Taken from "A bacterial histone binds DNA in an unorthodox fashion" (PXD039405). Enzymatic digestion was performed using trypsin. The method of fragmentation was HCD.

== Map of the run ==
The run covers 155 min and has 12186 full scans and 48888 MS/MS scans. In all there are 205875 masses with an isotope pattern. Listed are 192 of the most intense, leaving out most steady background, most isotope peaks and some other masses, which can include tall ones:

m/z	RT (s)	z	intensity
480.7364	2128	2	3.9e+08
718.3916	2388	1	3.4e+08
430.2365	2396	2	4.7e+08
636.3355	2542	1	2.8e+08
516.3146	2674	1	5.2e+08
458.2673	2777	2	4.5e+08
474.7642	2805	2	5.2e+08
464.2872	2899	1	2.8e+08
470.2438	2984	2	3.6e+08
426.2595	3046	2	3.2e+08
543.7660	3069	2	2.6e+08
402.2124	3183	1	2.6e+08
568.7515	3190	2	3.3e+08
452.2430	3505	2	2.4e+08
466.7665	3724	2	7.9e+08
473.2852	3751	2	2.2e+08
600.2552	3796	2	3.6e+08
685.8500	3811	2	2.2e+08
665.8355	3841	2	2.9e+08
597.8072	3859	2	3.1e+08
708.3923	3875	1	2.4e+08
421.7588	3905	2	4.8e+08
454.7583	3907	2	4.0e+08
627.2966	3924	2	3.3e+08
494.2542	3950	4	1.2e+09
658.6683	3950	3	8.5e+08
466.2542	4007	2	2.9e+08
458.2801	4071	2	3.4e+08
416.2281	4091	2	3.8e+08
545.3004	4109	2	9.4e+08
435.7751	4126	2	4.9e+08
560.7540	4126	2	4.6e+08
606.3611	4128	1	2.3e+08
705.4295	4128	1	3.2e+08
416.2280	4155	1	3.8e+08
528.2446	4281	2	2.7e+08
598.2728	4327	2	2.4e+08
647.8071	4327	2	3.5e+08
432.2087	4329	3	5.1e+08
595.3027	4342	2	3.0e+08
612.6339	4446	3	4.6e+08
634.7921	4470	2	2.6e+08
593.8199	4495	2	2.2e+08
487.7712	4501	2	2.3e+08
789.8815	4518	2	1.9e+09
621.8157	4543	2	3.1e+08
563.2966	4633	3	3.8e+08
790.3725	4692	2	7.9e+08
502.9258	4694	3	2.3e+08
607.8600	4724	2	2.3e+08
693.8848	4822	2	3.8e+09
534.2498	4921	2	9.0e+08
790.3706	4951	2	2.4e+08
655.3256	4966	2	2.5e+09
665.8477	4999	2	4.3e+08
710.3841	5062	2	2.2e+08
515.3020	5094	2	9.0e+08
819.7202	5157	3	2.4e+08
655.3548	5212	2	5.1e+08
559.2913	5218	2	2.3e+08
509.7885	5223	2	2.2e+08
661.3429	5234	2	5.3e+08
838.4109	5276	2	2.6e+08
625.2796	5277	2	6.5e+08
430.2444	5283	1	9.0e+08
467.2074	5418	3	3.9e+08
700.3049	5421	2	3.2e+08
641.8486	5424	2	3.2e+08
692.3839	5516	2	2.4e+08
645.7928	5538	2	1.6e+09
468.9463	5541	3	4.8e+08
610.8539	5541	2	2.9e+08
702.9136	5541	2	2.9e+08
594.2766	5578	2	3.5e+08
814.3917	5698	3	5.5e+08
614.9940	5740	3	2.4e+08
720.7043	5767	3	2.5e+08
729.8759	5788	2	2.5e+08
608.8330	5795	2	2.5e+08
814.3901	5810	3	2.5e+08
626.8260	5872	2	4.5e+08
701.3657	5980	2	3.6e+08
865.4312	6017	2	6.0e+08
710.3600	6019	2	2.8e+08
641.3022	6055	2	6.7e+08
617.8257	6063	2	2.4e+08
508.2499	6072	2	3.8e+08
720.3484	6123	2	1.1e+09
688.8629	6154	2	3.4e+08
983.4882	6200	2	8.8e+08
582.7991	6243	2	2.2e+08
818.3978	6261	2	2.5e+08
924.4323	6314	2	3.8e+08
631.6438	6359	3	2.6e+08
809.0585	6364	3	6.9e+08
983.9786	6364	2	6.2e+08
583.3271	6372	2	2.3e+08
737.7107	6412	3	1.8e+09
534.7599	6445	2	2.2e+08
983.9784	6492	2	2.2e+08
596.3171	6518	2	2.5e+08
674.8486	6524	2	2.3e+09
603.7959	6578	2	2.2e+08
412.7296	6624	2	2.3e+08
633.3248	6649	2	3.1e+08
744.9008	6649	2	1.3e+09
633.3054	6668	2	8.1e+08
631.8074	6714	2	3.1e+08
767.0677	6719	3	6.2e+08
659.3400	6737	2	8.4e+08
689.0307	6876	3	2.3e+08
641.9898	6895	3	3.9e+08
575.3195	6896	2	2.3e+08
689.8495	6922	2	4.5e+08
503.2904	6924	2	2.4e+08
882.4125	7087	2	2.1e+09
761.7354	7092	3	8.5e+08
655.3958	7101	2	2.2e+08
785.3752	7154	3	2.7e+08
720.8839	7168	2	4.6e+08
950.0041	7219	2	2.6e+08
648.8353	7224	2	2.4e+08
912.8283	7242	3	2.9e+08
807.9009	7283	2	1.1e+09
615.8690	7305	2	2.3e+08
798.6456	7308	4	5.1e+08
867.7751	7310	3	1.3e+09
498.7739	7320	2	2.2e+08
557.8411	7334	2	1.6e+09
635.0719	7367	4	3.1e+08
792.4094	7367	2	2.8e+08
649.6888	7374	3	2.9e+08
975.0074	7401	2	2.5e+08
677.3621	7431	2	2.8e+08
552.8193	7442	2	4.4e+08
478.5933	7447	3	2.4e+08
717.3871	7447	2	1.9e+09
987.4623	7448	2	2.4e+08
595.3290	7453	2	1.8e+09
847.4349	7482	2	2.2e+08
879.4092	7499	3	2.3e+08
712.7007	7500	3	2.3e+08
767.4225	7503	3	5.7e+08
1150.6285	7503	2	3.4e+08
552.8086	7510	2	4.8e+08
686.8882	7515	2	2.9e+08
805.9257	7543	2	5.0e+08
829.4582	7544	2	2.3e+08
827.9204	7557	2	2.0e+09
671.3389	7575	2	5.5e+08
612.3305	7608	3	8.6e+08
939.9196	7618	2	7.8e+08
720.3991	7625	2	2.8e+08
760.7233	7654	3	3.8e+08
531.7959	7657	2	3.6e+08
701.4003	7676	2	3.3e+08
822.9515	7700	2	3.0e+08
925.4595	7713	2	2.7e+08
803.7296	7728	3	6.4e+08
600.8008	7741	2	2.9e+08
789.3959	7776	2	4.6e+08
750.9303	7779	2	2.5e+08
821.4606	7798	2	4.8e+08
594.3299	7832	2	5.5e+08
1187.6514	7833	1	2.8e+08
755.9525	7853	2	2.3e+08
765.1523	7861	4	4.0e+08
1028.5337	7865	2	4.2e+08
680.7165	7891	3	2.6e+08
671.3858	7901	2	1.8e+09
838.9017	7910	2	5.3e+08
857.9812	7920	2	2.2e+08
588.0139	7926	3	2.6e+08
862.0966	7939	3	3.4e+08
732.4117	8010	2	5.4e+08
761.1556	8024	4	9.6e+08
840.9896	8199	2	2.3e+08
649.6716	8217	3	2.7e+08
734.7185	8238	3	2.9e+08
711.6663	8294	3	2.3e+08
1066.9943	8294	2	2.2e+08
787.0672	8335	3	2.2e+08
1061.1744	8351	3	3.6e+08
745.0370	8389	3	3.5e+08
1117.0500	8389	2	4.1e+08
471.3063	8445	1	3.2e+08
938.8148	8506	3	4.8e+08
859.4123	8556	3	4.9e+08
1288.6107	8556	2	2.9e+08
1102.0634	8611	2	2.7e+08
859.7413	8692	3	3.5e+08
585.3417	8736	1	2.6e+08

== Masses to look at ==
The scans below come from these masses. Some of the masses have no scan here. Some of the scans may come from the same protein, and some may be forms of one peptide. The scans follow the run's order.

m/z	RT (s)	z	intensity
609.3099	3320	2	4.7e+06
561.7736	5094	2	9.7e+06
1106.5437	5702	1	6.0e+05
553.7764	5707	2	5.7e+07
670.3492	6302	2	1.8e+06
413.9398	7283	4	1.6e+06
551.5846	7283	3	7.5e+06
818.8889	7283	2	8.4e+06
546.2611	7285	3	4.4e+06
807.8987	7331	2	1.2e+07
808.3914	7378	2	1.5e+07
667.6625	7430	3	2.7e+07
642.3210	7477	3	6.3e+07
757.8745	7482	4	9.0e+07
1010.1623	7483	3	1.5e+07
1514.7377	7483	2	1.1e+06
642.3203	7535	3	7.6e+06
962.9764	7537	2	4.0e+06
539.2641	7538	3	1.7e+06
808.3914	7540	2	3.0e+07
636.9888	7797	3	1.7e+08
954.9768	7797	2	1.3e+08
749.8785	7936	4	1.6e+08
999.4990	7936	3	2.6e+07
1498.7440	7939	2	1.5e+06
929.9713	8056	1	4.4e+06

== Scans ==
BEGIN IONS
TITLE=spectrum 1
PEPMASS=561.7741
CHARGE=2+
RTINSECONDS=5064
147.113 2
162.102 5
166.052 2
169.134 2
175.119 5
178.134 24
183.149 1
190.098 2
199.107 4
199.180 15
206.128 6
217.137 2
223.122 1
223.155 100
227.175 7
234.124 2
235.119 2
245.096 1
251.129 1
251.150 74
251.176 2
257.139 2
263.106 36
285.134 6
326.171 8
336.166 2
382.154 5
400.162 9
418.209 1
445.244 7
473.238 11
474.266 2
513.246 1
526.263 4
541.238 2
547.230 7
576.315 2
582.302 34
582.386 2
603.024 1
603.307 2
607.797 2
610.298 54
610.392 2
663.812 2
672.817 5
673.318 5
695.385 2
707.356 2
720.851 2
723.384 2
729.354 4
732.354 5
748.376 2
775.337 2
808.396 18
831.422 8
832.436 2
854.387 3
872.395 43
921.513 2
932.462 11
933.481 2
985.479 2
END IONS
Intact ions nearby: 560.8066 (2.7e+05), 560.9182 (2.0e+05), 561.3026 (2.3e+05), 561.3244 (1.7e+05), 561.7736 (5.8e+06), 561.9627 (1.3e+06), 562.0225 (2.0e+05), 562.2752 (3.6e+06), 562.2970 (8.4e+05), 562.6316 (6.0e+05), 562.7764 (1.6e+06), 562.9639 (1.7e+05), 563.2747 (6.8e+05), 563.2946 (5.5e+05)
Peaks accounted for:
166.052 y1+
263.106 y2+
400.162 y3+
547.230 y4+
775.337 y6+
872.395 y7+
985.479 y8+
251.150 b2+
576.315 b5+
723.384 b6+
199.107 y2-CH4SO+
245.096 y2-H2O+
336.166 y3-CH4SO+
382.154 y3-H2O+
808.396 y7-CH4SO+
854.387 y7-H2O+
223.155 a2+
695.385 a6+
235.119 HP internal
257.139 FH-CO internal
285.134 FH internal
326.171 PLD internal
473.238 PLDF internal
513.246 LDFH internal
610.298 PLDFH internal
Sequence: HLPLDFHPM[Oxidation]
P(correct): 99%
Protein: Disulfide interchange protein (Bd0789, Q6MPQ8)

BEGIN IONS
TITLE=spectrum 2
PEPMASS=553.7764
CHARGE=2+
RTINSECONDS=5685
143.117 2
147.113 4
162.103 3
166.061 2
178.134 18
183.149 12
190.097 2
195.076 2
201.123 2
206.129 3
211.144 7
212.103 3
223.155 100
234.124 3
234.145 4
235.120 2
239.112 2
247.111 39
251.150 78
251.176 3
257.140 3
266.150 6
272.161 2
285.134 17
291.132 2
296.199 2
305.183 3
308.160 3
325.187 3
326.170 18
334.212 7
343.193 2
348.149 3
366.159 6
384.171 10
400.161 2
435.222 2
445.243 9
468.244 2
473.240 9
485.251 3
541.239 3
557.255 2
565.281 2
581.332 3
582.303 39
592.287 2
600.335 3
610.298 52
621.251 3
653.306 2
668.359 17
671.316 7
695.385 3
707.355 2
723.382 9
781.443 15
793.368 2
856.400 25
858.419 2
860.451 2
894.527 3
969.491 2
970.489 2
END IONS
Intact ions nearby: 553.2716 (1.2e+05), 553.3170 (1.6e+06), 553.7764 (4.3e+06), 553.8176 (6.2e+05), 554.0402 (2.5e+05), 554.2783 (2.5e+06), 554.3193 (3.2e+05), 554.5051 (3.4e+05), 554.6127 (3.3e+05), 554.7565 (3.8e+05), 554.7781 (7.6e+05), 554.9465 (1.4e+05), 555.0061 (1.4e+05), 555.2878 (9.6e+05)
Relative to scan 1, the neutral mass is about 16.00 Da lighter. The peaks in common include scan 1's b2+ and b6+. Moved by the same mass: scan 1's y2+ to 247.111, y3+ to 384.171, y7+ to 856.400, y8+ to 969.491.
Peaks accounted for:
247.111 y2+
384.171 y3+
856.400 y7+
969.491 y8+
485.251 y8++
251.150 b2+
723.382 b6+
860.451 b7+
366.159 y3-H2O+
223.155 a2+
695.385 a6+
183.149 LP-CO internal
211.144 LP internal
235.120 HP internal
257.140 FH-CO internal
285.134 FH internal
326.170 PLD internal
400.161 DFH internal
473.240 PLDF internal
610.298 PLDFH internal
707.355 PLDFHP internal
970.489 y8+ isotope
Sequence: HLPLDFHPM
P(correct): 85%
Protein: Disulfide interchange protein (Bd0789, Q6MPQ8)

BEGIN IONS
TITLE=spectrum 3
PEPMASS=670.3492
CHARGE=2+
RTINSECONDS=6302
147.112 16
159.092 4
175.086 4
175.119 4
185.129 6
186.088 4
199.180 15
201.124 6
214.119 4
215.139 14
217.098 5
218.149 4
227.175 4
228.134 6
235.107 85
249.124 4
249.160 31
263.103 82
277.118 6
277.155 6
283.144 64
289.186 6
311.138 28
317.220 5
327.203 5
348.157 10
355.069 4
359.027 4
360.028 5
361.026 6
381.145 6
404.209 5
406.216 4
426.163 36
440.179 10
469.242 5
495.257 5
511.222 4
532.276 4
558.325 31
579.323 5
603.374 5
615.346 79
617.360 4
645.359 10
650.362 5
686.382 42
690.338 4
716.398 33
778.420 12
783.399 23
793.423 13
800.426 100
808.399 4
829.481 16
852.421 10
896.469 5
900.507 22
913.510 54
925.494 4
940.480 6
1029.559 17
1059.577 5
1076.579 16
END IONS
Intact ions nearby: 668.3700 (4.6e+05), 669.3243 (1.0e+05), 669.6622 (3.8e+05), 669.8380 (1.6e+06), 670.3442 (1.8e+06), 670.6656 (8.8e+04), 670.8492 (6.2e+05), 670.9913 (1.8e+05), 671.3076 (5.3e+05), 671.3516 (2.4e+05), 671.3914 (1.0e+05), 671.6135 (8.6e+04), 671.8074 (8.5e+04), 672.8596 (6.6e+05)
Peaks accounted for:
147.112 y1+
218.149 y2+
289.186 y3+
404.209 y4+
532.276 y5+
645.359 y6+
716.398 y7+
829.481 y8+
900.507 y9+
1029.559 y10+
311.138 b2+
440.179 b3+
511.222 b4+
201.124 y2-NH3+
283.144 a2+
348.157 FEA internal
Sequence: YFEAIALQDAAK
P(correct): 99%
Protein: Disulfide interchange protein (Bd0789, Q6MPQ8)

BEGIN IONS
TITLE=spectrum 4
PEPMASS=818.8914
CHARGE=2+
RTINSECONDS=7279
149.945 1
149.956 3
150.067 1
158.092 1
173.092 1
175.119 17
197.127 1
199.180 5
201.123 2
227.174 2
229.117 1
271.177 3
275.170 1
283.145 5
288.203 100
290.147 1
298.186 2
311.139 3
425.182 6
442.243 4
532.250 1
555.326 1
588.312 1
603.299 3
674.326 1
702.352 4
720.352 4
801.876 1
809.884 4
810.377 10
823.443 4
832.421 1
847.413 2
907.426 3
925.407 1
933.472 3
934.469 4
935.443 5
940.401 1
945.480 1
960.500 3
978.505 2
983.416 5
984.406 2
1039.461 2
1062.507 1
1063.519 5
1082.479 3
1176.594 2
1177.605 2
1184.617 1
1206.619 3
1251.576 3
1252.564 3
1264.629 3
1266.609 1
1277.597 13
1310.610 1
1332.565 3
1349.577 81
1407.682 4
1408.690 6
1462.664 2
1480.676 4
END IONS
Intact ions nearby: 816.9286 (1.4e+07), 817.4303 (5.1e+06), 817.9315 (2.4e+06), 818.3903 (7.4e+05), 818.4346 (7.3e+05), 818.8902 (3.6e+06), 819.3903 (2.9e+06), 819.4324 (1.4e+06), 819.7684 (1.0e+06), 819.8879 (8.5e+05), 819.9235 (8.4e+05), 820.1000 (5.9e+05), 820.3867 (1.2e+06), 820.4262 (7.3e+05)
Peaks accounted for:
175.119 y1+
288.203 y2+
588.312 y5+
702.352 y6+
311.139 b2+
425.182 b3+
1349.577 b11+
1462.664 b12+
158.092 y1-NH3+
271.177 y2-NH3+
442.243 y4-H2O+
983.416 y8-NH3+
1082.479 y9-NH3+
283.145 a2+
809.884 precursor-H2O++
810.377 precursor-NH3++
201.123 DL-CO internal
229.117 DL internal
Sequence: FYNLVFENQGDLR with a sodium ion in place of a proton (+21.982 Da) (unlocalised)
P(correct): 90%
Protein: Disulfide interchange protein (Bd0789, Q6MPQ8)

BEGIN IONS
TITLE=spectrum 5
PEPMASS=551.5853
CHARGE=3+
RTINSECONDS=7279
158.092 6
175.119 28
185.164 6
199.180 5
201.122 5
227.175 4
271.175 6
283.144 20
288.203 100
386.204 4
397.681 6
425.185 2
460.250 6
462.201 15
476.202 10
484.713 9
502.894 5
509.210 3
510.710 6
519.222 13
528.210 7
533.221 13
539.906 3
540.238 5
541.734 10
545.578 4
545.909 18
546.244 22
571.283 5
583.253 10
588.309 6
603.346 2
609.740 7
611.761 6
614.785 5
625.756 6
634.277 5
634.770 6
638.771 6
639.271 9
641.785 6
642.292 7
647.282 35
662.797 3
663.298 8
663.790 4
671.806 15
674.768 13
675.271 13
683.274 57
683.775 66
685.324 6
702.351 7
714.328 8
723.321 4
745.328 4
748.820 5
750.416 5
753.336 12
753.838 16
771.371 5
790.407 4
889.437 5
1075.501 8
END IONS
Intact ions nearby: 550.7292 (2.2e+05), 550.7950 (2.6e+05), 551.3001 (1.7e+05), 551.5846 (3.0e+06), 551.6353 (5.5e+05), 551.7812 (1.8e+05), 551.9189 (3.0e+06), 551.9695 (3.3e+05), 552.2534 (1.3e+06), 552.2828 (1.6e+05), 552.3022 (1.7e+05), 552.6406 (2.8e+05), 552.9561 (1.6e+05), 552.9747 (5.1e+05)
Relative to scan 4, this peptide measures about 15.97 Da heavier. The peaks in common include scan 4's b3+, y1+, y2+, y5+ and y6+.
Peaks accounted for:
175.119 y1+
288.203 y2+
460.250 y4+
588.309 y5+
702.351 y6+
614.785 y10++
671.806 y11++
753.336 y12++
425.185 b3+
158.092 y1-NH3+
271.175 y2-NH3+
386.204 y3-NH3+
571.283 y5-NH3+
685.324 y6-NH3+
662.797 y11-H2O++
663.298 y11-NH3++
283.144 a2+
545.578 precursor-H2O+++
545.909 precursor-NH3+++
546.244 precursor-NH3+++ isotope
753.838 y12++ isotope
Sequence: FYNLVFENQGDLR with a calcium ion in place of two protons (+37.947 Da); the site is not settled
P(correct): 90%
Protein: Disulfide interchange protein (Bd0789, Q6MPQ8)

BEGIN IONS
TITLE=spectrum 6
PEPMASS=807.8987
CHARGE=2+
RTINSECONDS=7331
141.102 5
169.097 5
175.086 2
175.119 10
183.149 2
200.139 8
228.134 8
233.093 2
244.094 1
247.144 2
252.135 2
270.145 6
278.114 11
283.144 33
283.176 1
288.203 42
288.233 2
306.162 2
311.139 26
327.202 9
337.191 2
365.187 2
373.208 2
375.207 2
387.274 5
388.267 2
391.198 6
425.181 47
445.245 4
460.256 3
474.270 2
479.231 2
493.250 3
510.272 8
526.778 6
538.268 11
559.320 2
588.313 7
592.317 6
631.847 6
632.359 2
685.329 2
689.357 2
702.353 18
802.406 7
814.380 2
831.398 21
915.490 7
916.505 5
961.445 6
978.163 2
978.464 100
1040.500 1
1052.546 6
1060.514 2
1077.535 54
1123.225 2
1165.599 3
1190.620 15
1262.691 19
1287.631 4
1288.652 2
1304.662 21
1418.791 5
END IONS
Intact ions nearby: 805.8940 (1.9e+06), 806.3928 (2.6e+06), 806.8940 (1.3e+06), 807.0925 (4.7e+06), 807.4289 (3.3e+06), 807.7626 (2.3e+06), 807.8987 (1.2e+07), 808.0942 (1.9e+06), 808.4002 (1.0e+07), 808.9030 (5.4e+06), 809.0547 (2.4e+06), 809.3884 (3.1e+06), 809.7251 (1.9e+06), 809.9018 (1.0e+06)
Against scan 4, this peptide measures about 21.99 Da lighter. The peaks in common include scan 4's b2+, b3+, y1+, y2+, y5+ and y6+.
Peaks accounted for:
175.119 y1+
288.203 y2+
460.256 y4+
588.313 y5+
702.353 y6+
831.398 y7+
978.464 y8+
1077.535 y9+
1190.620 y10+
1304.662 y11+
311.139 b2+
425.181 b3+
538.268 b4+
685.329 y6-NH3+
814.380 y7-NH3+
961.445 y8-NH3+
1060.514 y9-NH3+
1287.631 y11-NH3+
283.144 a2+
510.272 a4+
200.139 NL-CO internal
228.134 NL internal
244.094 EN internal
247.144 VF internal
278.114 YN internal
327.202 NLV internal
391.198 YNL internal
474.270 NLVF internal
Sequence: FYNLVFENQGDLR
P(correct): 99%
Protein: Disulfide interchange protein (Bd0789, Q6MPQ8)

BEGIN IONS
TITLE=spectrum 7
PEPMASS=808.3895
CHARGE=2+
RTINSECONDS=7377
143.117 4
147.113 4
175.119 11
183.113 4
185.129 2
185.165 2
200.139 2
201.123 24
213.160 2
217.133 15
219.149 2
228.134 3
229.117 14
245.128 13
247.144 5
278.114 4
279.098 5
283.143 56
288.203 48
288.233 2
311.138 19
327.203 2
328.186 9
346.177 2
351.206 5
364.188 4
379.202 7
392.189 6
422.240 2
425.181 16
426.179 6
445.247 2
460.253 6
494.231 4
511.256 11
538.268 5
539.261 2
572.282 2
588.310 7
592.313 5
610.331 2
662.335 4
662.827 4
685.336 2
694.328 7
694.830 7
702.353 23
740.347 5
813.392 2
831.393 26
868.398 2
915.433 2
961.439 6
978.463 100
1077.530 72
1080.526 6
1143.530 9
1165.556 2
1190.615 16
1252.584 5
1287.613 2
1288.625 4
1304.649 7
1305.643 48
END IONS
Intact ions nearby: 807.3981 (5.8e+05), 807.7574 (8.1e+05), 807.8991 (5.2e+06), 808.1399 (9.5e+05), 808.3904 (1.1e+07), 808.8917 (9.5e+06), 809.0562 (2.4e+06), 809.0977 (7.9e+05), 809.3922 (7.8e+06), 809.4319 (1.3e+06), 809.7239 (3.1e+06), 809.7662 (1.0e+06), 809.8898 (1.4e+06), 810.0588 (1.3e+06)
Peaks accounted for:
175.119 y1+
288.203 y2+
460.253 y4+
588.310 y5+
702.353 y6+
831.393 y7+
978.463 y8+
1077.530 y9+
1190.615 y10+
1304.649 y11+
311.138 b2+
425.181 b3+
538.268 b4+
813.392 y7-H2O+
961.439 y8-NH3+
283.143 a2+
185.165 LV-CO internal
200.139 NL-CO internal
201.123 DL-CO internal
213.160 LV internal
219.149 VF-CO internal
228.134 NL internal
229.117 DL internal
247.144 VF internal
278.114 YN internal
327.203 NLV internal
1305.643 y11+ isotope
Sequence: FYNLVFENQGDLR as its M+1 isotope
P(correct): 55%
Lower-ranked matches: FYN[Deamidated]LVFENQGDLR, probability 35%
Protein: Disulfide interchange protein (Bd0789, Q6MPQ8)

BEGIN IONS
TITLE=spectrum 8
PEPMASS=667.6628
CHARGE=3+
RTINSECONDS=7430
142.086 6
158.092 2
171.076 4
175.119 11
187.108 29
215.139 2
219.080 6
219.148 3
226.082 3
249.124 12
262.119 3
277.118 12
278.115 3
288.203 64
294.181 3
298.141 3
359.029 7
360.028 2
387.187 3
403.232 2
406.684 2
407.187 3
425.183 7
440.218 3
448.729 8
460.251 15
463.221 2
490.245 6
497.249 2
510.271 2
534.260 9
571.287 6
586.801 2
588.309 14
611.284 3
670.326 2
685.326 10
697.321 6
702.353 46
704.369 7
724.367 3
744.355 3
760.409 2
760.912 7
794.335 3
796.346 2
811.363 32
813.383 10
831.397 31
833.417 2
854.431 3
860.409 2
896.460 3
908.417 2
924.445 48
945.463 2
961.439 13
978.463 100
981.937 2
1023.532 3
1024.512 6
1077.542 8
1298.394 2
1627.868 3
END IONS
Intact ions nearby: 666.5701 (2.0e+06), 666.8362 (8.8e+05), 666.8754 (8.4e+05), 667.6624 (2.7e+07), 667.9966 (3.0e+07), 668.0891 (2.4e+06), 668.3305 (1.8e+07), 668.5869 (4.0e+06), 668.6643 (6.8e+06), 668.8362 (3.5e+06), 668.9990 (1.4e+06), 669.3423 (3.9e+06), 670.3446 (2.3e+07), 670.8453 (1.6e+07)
Relative to scan 6, the neutral mass is about 386.18 Da heavier. The peaks in common include that scan's y1+, y2+, y4+, y5+, y6+, y7+, y8+ and y9+. Shifted by that mass: scan 6's b2+ to 697.321 (b5+ here), b3+ to 811.363 (b6+ here), b4+ to 924.445 (b7+ here).
Peaks accounted for:
175.119 y1+
288.203 y2+
403.232 y3+
460.251 y4+
588.309 y5+
702.353 y6+
831.397 y7+
978.463 y8+
1077.542 y9+
387.187 b3+
534.260 b4+
697.321 b5+
811.363 b6+
924.445 b7+
158.092 y1-NH3+
571.287 y5-NH3+
685.326 y6-NH3+
813.383 y7-H2O+
961.439 y8-NH3+
586.801 y10-H2O++
794.335 b6-NH3+
249.124 FE-CO internal
277.118 FE internal
278.115 YN internal
425.183 FYN internal
463.221 EK[Carboxymethyl]F internal
611.284 K[Carboxymethyl]FYN internal
Sequence: AEK[Carboxymethyl]FYNLVFENQGDLR
P(correct): 70%
Protein: Disulfide interchange protein (Bd0789, Q6MPQ8), if the peptide is right

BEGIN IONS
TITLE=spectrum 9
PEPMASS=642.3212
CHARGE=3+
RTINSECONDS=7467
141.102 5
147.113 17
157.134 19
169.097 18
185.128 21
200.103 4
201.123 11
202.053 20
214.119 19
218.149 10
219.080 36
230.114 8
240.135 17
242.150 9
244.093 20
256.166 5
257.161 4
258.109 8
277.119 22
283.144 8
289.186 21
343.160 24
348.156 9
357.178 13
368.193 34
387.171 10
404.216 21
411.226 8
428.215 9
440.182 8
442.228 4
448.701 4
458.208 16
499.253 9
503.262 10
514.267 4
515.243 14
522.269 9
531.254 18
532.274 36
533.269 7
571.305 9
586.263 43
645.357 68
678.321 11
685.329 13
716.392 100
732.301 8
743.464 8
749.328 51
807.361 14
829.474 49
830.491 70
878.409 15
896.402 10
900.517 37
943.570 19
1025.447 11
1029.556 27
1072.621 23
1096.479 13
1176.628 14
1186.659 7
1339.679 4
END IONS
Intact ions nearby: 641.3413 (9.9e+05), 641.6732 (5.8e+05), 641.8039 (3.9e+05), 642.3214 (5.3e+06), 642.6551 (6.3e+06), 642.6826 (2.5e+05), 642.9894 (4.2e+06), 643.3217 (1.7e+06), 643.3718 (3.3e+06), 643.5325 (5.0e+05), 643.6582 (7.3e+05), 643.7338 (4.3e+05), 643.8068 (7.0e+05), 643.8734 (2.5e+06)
Relative to scan 3, the neutral mass is about 585.26 Da heavier. Recurring here: that scan's y3+, y4+, y5+, y6+, y7+, y8+, y9+ and y10+. Shifted by that mass: scan 3's b2+ to 896.402 (b8+ here), b3+ to 1025.447 (b9+ here), b4+ to 1096.479 (b10+ here).
Peaks accounted for:
147.113 y1+
218.149 y2+
289.186 y3+
404.216 y4+
532.274 y5+
645.357 y6+
716.392 y7+
829.474 y8+
900.517 y9+
1029.556 y10+
1176.628 y11+
1339.679 y12+
219.080 b2+
387.171 b4+
458.208 b5+
586.263 b6+
749.328 b7+
896.402 b8+
1025.447 b9+
1096.479 b10+
201.123 y2-NH3+
514.267 y5-H2O+
515.243 y5-NH3+
522.269 b6-CH4SO+
685.329 b7-CH4SO+
732.301 b7-NH3+
141.102 PA-CO internal
157.134 AI-CO internal
169.097 PA internal
185.128 AI internal
200.103 AQ internal
240.135 PAA internal
242.150 LQ internal
244.093 QD internal
256.166 AIA internal
258.109 DAA internal
277.119 FE internal
348.156 FEA internal
357.178 LQD internal
368.193 PAAQ internal
428.215 ALQD internal
440.182 YFE internal
531.254 PAAQY internal
678.321 PAAQYF internal
Sequence: AM[Oxidation]PAAQYFEAIALQDAAK
P(correct): 99%
Protein: Disulfide interchange protein (Bd0789, Q6MPQ8)

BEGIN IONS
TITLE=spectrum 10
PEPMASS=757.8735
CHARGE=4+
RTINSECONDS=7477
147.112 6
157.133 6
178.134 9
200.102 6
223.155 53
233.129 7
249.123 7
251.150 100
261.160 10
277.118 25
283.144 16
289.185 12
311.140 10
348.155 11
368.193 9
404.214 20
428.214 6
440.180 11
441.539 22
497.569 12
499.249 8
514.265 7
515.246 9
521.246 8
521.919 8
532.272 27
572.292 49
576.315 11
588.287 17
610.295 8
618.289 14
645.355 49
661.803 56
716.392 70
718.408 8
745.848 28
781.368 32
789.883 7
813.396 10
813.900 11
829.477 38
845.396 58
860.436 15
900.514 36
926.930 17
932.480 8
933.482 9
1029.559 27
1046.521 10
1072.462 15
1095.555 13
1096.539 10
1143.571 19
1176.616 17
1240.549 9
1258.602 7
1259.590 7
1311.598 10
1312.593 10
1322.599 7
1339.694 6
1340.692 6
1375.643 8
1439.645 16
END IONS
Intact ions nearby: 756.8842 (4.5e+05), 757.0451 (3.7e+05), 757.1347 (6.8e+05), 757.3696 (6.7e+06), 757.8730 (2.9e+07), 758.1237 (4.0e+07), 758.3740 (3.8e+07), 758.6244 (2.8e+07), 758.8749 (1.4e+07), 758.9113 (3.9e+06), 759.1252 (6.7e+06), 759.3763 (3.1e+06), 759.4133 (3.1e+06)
Relative to scan 9, the neutral mass is about 1103.52 Da heavier. Shared peaks include that scan's y5+, y6+, y7+, y8+, y9+, y10+, y11+ and y12+. Shifted by that mass: scan 9's b2+ to 1322.599 (b11+ here).
Peaks accounted for:
147.112 y1+
289.185 y3+
404.214 y4+
532.272 y5+
645.355 y6+
716.392 y7+
829.477 y8+
900.514 y9+
1029.559 y10+
1176.616 y11+
1339.694 y12+
251.150 b2+
576.315 b5+
860.436 b7+
588.287 b10++
1322.599 b11+
661.803 b11++
441.539 b11+++
745.848 b13++
497.569 b13+++
781.368 b14++
521.246 b14+++
845.396 b15++
926.930 b16++
618.289 b16+++
514.265 y5-H2O+
515.246 y5-NH3+
1258.602 b11-CH4SO+
223.155 a2+
200.102 AQ internal
249.123 FE-CO internal
277.118 FE internal
283.144 YF-CO internal
311.140 YF internal
348.155 FEA internal
368.193 PAAQ internal
428.214 ALQD internal
440.180 YFE internal
610.295 PLDFH internal
1340.692 y12+ isotope
Sequence: HLPLDFHPM[Oxidation]AM[Oxidation]PAAQYFEAIALQDAAK
P(correct): 99%
Protein: Disulfide interchange protein (Bd0789, Q6MPQ8)

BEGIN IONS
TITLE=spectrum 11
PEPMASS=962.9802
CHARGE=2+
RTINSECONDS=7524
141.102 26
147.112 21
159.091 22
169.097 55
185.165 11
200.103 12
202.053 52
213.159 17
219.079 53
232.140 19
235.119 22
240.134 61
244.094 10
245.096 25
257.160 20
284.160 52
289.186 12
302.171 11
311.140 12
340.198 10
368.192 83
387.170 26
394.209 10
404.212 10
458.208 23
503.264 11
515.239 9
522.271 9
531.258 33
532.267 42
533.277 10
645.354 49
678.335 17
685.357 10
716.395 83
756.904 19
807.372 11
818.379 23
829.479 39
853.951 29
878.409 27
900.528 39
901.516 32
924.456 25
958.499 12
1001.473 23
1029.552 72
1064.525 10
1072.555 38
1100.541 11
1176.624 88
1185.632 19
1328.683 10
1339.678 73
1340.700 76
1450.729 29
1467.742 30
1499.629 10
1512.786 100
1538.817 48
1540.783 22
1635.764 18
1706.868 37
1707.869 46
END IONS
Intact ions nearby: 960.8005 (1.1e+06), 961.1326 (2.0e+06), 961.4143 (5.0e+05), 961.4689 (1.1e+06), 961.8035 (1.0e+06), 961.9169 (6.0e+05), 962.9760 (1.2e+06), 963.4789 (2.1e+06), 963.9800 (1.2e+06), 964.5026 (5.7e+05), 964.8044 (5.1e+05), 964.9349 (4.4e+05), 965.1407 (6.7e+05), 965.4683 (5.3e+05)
The same neutral mass as scan 9, in a different charge state. Recurring here: scan 9's y4+, y5+, y6+, y7+, y8+, y10+, y11+ and y12+.
Peaks accounted for:
147.112 y1+
289.186 y3+
404.212 y4+
532.267 y5+
645.354 y6+
716.395 y7+
829.479 y8+
1029.552 y10+
1176.624 y11+
1339.678 y12+
1467.742 y13+
1706.868 y16+
853.951 y16++
219.079 b2+
387.170 b4+
458.208 b5+
515.239 y5-NH3+
1450.729 y13-NH3+
394.209 b5-CH4SO+
240.134 PAA internal
368.192 PAAQ internal
531.258 PAAQY internal
1707.869 y16+ isotope
Sequence: AM[Oxidation]PAAQYFEAIALQDAAK
P(correct): 99%
Protein: Disulfide interchange protein (Bd0789, Q6MPQ8)

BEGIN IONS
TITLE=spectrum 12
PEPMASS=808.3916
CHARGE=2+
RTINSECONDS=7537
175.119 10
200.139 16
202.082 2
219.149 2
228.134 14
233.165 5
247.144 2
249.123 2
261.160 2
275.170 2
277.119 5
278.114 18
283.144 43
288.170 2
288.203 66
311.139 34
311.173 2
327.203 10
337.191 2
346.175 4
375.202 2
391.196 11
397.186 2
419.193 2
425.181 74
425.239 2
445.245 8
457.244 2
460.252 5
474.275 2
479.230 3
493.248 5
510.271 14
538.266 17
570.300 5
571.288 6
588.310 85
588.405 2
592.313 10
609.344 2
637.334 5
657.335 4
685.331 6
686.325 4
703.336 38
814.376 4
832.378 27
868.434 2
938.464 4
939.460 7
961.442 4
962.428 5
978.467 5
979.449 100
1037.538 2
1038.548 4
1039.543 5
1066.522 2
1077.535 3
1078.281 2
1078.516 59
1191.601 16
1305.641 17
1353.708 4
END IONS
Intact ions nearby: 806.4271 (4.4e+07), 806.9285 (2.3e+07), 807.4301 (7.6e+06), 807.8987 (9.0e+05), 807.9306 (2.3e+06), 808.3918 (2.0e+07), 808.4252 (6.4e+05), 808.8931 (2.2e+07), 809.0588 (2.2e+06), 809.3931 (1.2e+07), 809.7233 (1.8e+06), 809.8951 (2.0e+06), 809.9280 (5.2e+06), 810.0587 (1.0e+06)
Compared with scan 6, the neutral mass is about 0.99 Da heavier. Shared peaks include that scan's b2+, b3+, b4+, y1+, y2+, y4+ and y5+. Moved by the same mass: that scan's y6+ to 703.336, y7+ to 832.378, y8+ to 979.449, y9+ to 1078.516, y10+ to 1191.601.
Peaks accounted for:
175.119 y1+
288.203 y2+
460.252 y4+
588.310 y5+
703.336 y6+
832.378 y7+
979.449 y8+
1078.516 y9+
1191.601 y10+
1305.641 y11+
311.139 b2+
425.181 b3+
538.266 b4+
637.334 b5+
570.300 y5-H2O+
571.288 y5-NH3+
685.331 y6-H2O+
814.376 y7-H2O+
961.442 y8-H2O+
962.428 y8-NH3+
283.144 a2+
397.186 a3+
510.271 a4+
609.344 a5+
200.139 NL-CO internal
219.149 VF-CO internal
228.134 NL internal
247.144 VF internal
249.123 FE-CO internal
277.119 FE internal
278.114 YN internal
327.203 NLV internal
391.196 YNL internal
474.275 NLVF internal
Sequence: FYNLVFEN[Deamidated]QGDLR
P(correct): 99%
Protein: Disulfide interchange protein (Bd0789, Q6MPQ8)

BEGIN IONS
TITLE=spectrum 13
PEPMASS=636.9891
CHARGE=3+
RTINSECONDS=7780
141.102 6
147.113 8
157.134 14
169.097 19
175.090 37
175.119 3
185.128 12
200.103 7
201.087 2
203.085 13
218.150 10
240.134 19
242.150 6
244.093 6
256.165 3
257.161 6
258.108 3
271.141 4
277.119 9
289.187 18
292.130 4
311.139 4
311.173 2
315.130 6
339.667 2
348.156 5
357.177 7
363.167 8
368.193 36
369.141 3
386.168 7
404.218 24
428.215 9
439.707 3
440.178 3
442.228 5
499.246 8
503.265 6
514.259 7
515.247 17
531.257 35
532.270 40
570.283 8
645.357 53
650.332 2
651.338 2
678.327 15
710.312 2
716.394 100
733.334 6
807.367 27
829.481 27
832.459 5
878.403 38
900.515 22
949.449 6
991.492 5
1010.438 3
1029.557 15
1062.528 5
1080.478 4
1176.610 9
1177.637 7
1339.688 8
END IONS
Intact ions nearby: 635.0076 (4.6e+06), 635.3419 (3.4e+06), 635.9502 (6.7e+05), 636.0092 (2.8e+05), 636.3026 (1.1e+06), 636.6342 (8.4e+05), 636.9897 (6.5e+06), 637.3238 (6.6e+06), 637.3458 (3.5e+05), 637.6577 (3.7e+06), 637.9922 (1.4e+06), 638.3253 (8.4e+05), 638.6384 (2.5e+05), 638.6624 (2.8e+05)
Against scan 9, this peptide measures about 16.00 Da lighter. The peaks in common include scan 9's y4+, y5+, y6+, y7+, y8+, y9+, y10+ and y12+. Shifted by that mass: scan 9's b2+ to 203.085, b7+ to 733.334, b10+ to 1080.478.
Peaks accounted for:
147.113 y1+
218.150 y2+
289.187 y3+
404.218 y4+
532.270 y5+
645.357 y6+
716.394 y7+
829.481 y8+
900.515 y9+
1029.557 y10+
1339.688 y12+
203.085 b2+
733.334 b7+
1080.478 b10+
514.259 y5-H2O+
515.247 y5-NH3+
175.090 a2+
141.102 PA-CO internal
157.134 AI-CO internal
169.097 PA internal
185.128 AI internal
200.103 AQ internal
201.087 EA internal
240.134 PAA internal
242.150 LQ internal
244.093 QD internal
256.165 AIA internal
258.108 DAA internal
271.141 AAQ internal
277.119 FE internal
292.130 QY internal
311.139 YF internal
315.130 QDA internal
348.156 FEA internal
357.177 LQD internal
363.167 AQY internal
368.193 PAAQ internal
386.168 QDAA internal
428.215 ALQD internal
531.257 PAAQY internal
678.327 PAAQYF internal
Sequence: AMPAAQYFEAIALQDAAK
P(correct): 99%
Protein: Disulfide interchange protein (Bd0789, Q6MPQ8)

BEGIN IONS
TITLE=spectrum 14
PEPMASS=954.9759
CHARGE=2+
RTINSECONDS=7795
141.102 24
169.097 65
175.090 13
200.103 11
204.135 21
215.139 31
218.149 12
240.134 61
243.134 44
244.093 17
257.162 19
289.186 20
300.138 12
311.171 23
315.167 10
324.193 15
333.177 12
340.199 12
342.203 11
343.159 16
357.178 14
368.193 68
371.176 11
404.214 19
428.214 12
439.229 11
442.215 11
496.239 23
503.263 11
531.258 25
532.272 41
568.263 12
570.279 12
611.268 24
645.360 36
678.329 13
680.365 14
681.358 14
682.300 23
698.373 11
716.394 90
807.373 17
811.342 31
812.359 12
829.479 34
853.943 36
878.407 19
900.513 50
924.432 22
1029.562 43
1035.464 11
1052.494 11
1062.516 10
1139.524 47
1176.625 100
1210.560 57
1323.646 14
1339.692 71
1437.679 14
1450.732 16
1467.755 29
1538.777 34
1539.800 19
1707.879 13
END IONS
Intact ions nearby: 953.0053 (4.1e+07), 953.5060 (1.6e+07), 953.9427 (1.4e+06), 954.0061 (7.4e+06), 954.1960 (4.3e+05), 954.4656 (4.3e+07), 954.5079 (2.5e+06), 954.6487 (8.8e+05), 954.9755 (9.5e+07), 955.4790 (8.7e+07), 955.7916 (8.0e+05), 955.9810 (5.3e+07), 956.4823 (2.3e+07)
The same neutral mass as scan 13, in a different charge state and at about the same time. The peaks in common include that scan's y4+, y5+, y6+, y7+, y8+, y9+, y10+ and y12+.
Peaks accounted for:
218.149 y2+
289.186 y3+
404.214 y4+
532.272 y5+
645.360 y6+
716.394 y7+
829.479 y8+
900.513 y9+
1029.562 y10+
1176.625 y11+
1339.692 y12+
1467.755 y13+
1538.777 y14+
853.943 y16++
300.138 b3+
371.176 b4+
442.215 b5+
570.279 b6+
1450.732 y13-NH3+
175.090 a2+
141.102 PA-CO internal
169.097 PA internal
200.103 AQ internal
240.134 PAA internal
244.093 QD internal
357.178 LQD internal
368.193 PAAQ internal
428.214 ALQD internal
531.258 PAAQY internal
678.329 PAAQYF internal
Sequence: AMPAAQYFEAIALQDAAK
P(correct): 99%
Protein: Disulfide interchange protein (Bd0789, Q6MPQ8)

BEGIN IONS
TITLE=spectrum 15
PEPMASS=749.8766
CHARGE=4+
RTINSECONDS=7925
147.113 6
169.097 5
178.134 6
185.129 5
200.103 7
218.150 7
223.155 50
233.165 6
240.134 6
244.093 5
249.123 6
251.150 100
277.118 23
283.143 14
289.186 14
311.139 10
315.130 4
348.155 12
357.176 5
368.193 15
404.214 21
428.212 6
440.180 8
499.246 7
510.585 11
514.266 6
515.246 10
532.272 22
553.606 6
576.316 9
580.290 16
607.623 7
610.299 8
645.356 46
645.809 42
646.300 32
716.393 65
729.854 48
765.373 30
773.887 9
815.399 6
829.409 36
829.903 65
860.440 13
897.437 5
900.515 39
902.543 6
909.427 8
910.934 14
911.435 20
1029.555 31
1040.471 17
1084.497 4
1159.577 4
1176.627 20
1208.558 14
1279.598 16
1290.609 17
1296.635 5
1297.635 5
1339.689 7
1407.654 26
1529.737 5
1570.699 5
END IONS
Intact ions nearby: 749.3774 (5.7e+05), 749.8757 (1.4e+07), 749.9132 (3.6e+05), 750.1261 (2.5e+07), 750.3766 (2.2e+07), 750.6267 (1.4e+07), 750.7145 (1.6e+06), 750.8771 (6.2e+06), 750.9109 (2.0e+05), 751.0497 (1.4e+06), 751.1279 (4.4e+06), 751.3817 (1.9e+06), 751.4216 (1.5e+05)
Relative to scan 10, the neutral mass is about 31.99 Da lighter. Shared peaks include that scan's y4+, y5+, y6+, y7+, y9+, y10+, y11+ and y12+. Shifted by that mass, divided by the ion's charge: that scan's b11+ to 1290.609, b11++ to 645.809, b13++ to 729.854, b14++ to 765.373, b14+++ to 510.585.
Peaks accounted for:
147.113 y1+
218.150 y2+
289.186 y3+
404.214 y4+
532.272 y5+
645.356 y6+
716.393 y7+
900.515 y9+
1029.555 y10+
1176.627 y11+
1339.689 y12+
251.150 b2+
576.316 b5+
860.440 b7+
1159.577 b10+
580.290 b10++
1290.609 b11+
645.809 b11++
729.854 b13++
1529.737 b14+
765.373 b14++
510.585 b14+++
829.409 b15++
910.934 b16++
607.623 b16+++
514.266 y5-H2O+
515.246 y5-NH3+
1040.471 b18-NH3++
223.155 a2+
169.097 PA internal
185.129 AI internal
200.103 AQ internal
240.134 PAA internal
244.093 QD internal
249.123 FE-CO internal
277.118 FE internal
283.143 YF-CO internal
311.139 YF internal
315.130 QDA internal
348.155 FEA internal
357.176 LQD internal
368.193 PAAQ internal
428.212 ALQD internal
440.180 YFE internal
610.299 PLDFH internal
911.435 b16++ isotope
Sequence: HLPLDFHPMAMPAAQYFEAIALQDAAK
P(correct): 99%
Protein: Disulfide interchange protein (Bd0789, Q6MPQ8)

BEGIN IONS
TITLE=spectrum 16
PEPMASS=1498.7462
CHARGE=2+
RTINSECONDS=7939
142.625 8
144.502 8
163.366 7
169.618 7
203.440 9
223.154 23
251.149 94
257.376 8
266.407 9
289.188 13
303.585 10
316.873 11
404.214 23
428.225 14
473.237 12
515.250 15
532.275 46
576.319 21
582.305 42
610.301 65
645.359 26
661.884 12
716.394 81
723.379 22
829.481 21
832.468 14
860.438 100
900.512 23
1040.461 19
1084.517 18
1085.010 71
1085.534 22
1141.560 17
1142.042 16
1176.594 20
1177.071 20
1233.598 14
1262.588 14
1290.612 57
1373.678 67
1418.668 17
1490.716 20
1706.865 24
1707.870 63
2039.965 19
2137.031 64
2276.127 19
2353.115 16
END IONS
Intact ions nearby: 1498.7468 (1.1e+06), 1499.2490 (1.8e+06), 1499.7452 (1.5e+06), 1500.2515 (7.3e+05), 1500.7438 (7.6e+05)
Same neutral mass as scan 15, in a different charge state and at about the same time. Recurring here: that scan's b7+, b11+, y3+, y4+, y5+, y6+, y7+ and y9+.
Peaks accounted for:
289.188 y3+
404.214 y4+
532.275 y5+
645.359 y6+
716.394 y7+
829.481 y8+
900.512 y9+
1706.865 y16+
2039.965 y19+
2137.031 y20+
1373.678 y25++
251.149 b2+
576.319 b5+
723.379 b6+
860.438 b7+
1290.612 b11+
1084.517 b19++
515.250 y5-NH3+
1141.560 b10-H2O+
1040.461 b18-NH3++
223.154 a2+
473.237 PLDF internal
610.301 PLDFH internal
Sequence: HLPLDFHPMAMPAAQYFEAIALQDAAK
P(correct): 99%
Protein: Disulfide interchange protein (Bd0789, Q6MPQ8)

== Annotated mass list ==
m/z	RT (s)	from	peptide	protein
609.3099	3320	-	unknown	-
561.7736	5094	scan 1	HLPLDFHPM[Oxidation]	Disulfide interchange protein (Q6MPQ8)
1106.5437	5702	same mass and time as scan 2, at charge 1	HLPLDFHPM	Disulfide interchange protein (Q6MPQ8)
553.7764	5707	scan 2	HLPLDFHPM	Disulfide interchange protein (Q6MPQ8)
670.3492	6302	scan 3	YFEAIALQDAAK	Disulfide interchange protein (Q6MPQ8)
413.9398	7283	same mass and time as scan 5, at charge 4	FYNLVFENQGDLR plus a calcium ion in place of two protons (+37.947 Da), site not determined	Disulfide interchange protein (Q6MPQ8)
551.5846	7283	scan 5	FYNLVFENQGDLR plus a calcium ion in place of two protons (+37.947 Da), site not determined	Disulfide interchange protein (Q6MPQ8)
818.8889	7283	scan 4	FYNLVFENQGDLR + a sodium ion in place of a proton (+21.982 Da) (site open)	Disulfide interchange protein (Q6MPQ8)
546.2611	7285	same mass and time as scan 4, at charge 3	FYNLVFENQGDLR, carrying a sodium ion in place of a proton (+21.982 Da) at an undetermined site	Disulfide interchange protein (Q6MPQ8)
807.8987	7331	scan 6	FYNLVFENQGDLR	Disulfide interchange protein (Q6MPQ8)
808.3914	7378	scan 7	FYNLVFENQGDLR as its M+1 isotope (uncertain)	Disulfide interchange protein (Q6MPQ8)
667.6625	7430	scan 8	AEK[Carboxymethyl]FYNLVFENQGDLR (uncertain)	Disulfide interchange protein (Q6MPQ8), if the peptide is right
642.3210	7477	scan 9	AM[Oxidation]PAAQYFEAIALQDAAK	Disulfide interchange protein (Q6MPQ8)
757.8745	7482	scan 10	HLPLDFHPM[Oxidation]AM[Oxidation]PAAQYFEAIALQDAAK	Disulfide interchange protein (Q6MPQ8)
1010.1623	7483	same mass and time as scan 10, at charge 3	HLPLDFHPM[Oxidation]AM[Oxidation]PAAQYFEAIALQDAAK	Disulfide interchange protein (Q6MPQ8)
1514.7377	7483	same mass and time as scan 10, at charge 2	HLPLDFHPM[Oxidation]AM[Oxidation]PAAQYFEAIALQDAAK	Disulfide interchange protein (Q6MPQ8)
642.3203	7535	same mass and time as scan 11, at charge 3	AM[Oxidation]PAAQYFEAIALQDAAK	Disulfide interchange protein (Q6MPQ8)
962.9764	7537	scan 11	AM[Oxidation]PAAQYFEAIALQDAAK	Disulfide interchange protein (Q6MPQ8)
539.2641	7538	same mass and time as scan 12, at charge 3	FYNLVFEN[Deamidated]QGDLR	Disulfide interchange protein (Q6MPQ8)
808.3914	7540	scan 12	FYNLVFEN[Deamidated]QGDLR	Disulfide interchange protein (Q6MPQ8)
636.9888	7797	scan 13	AMPAAQYFEAIALQDAAK	Disulfide interchange protein (Q6MPQ8)
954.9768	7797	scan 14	AMPAAQYFEAIALQDAAK	Disulfide interchange protein (Q6MPQ8)
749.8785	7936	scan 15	HLPLDFHPMAMPAAQYFEAIALQDAAK	Disulfide interchange protein (Q6MPQ8)
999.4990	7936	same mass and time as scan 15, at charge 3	HLPLDFHPMAMPAAQYFEAIALQDAAK	Disulfide interchange protein (Q6MPQ8)
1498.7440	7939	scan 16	HLPLDFHPMAMPAAQYFEAIALQDAAK	Disulfide interchange protein (Q6MPQ8)
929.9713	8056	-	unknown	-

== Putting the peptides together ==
- Scans 1, 2, 3, 4, 5, 6, 7, 9, 10, 11, 12, 13, 14, 15 and 16: 5 peptides of Disulfide interchange protein (Bd0789, Q6MPQ8). These scans cover residues 138-164 and 168-180 of its 260 residues. Scan 8 may belong here too.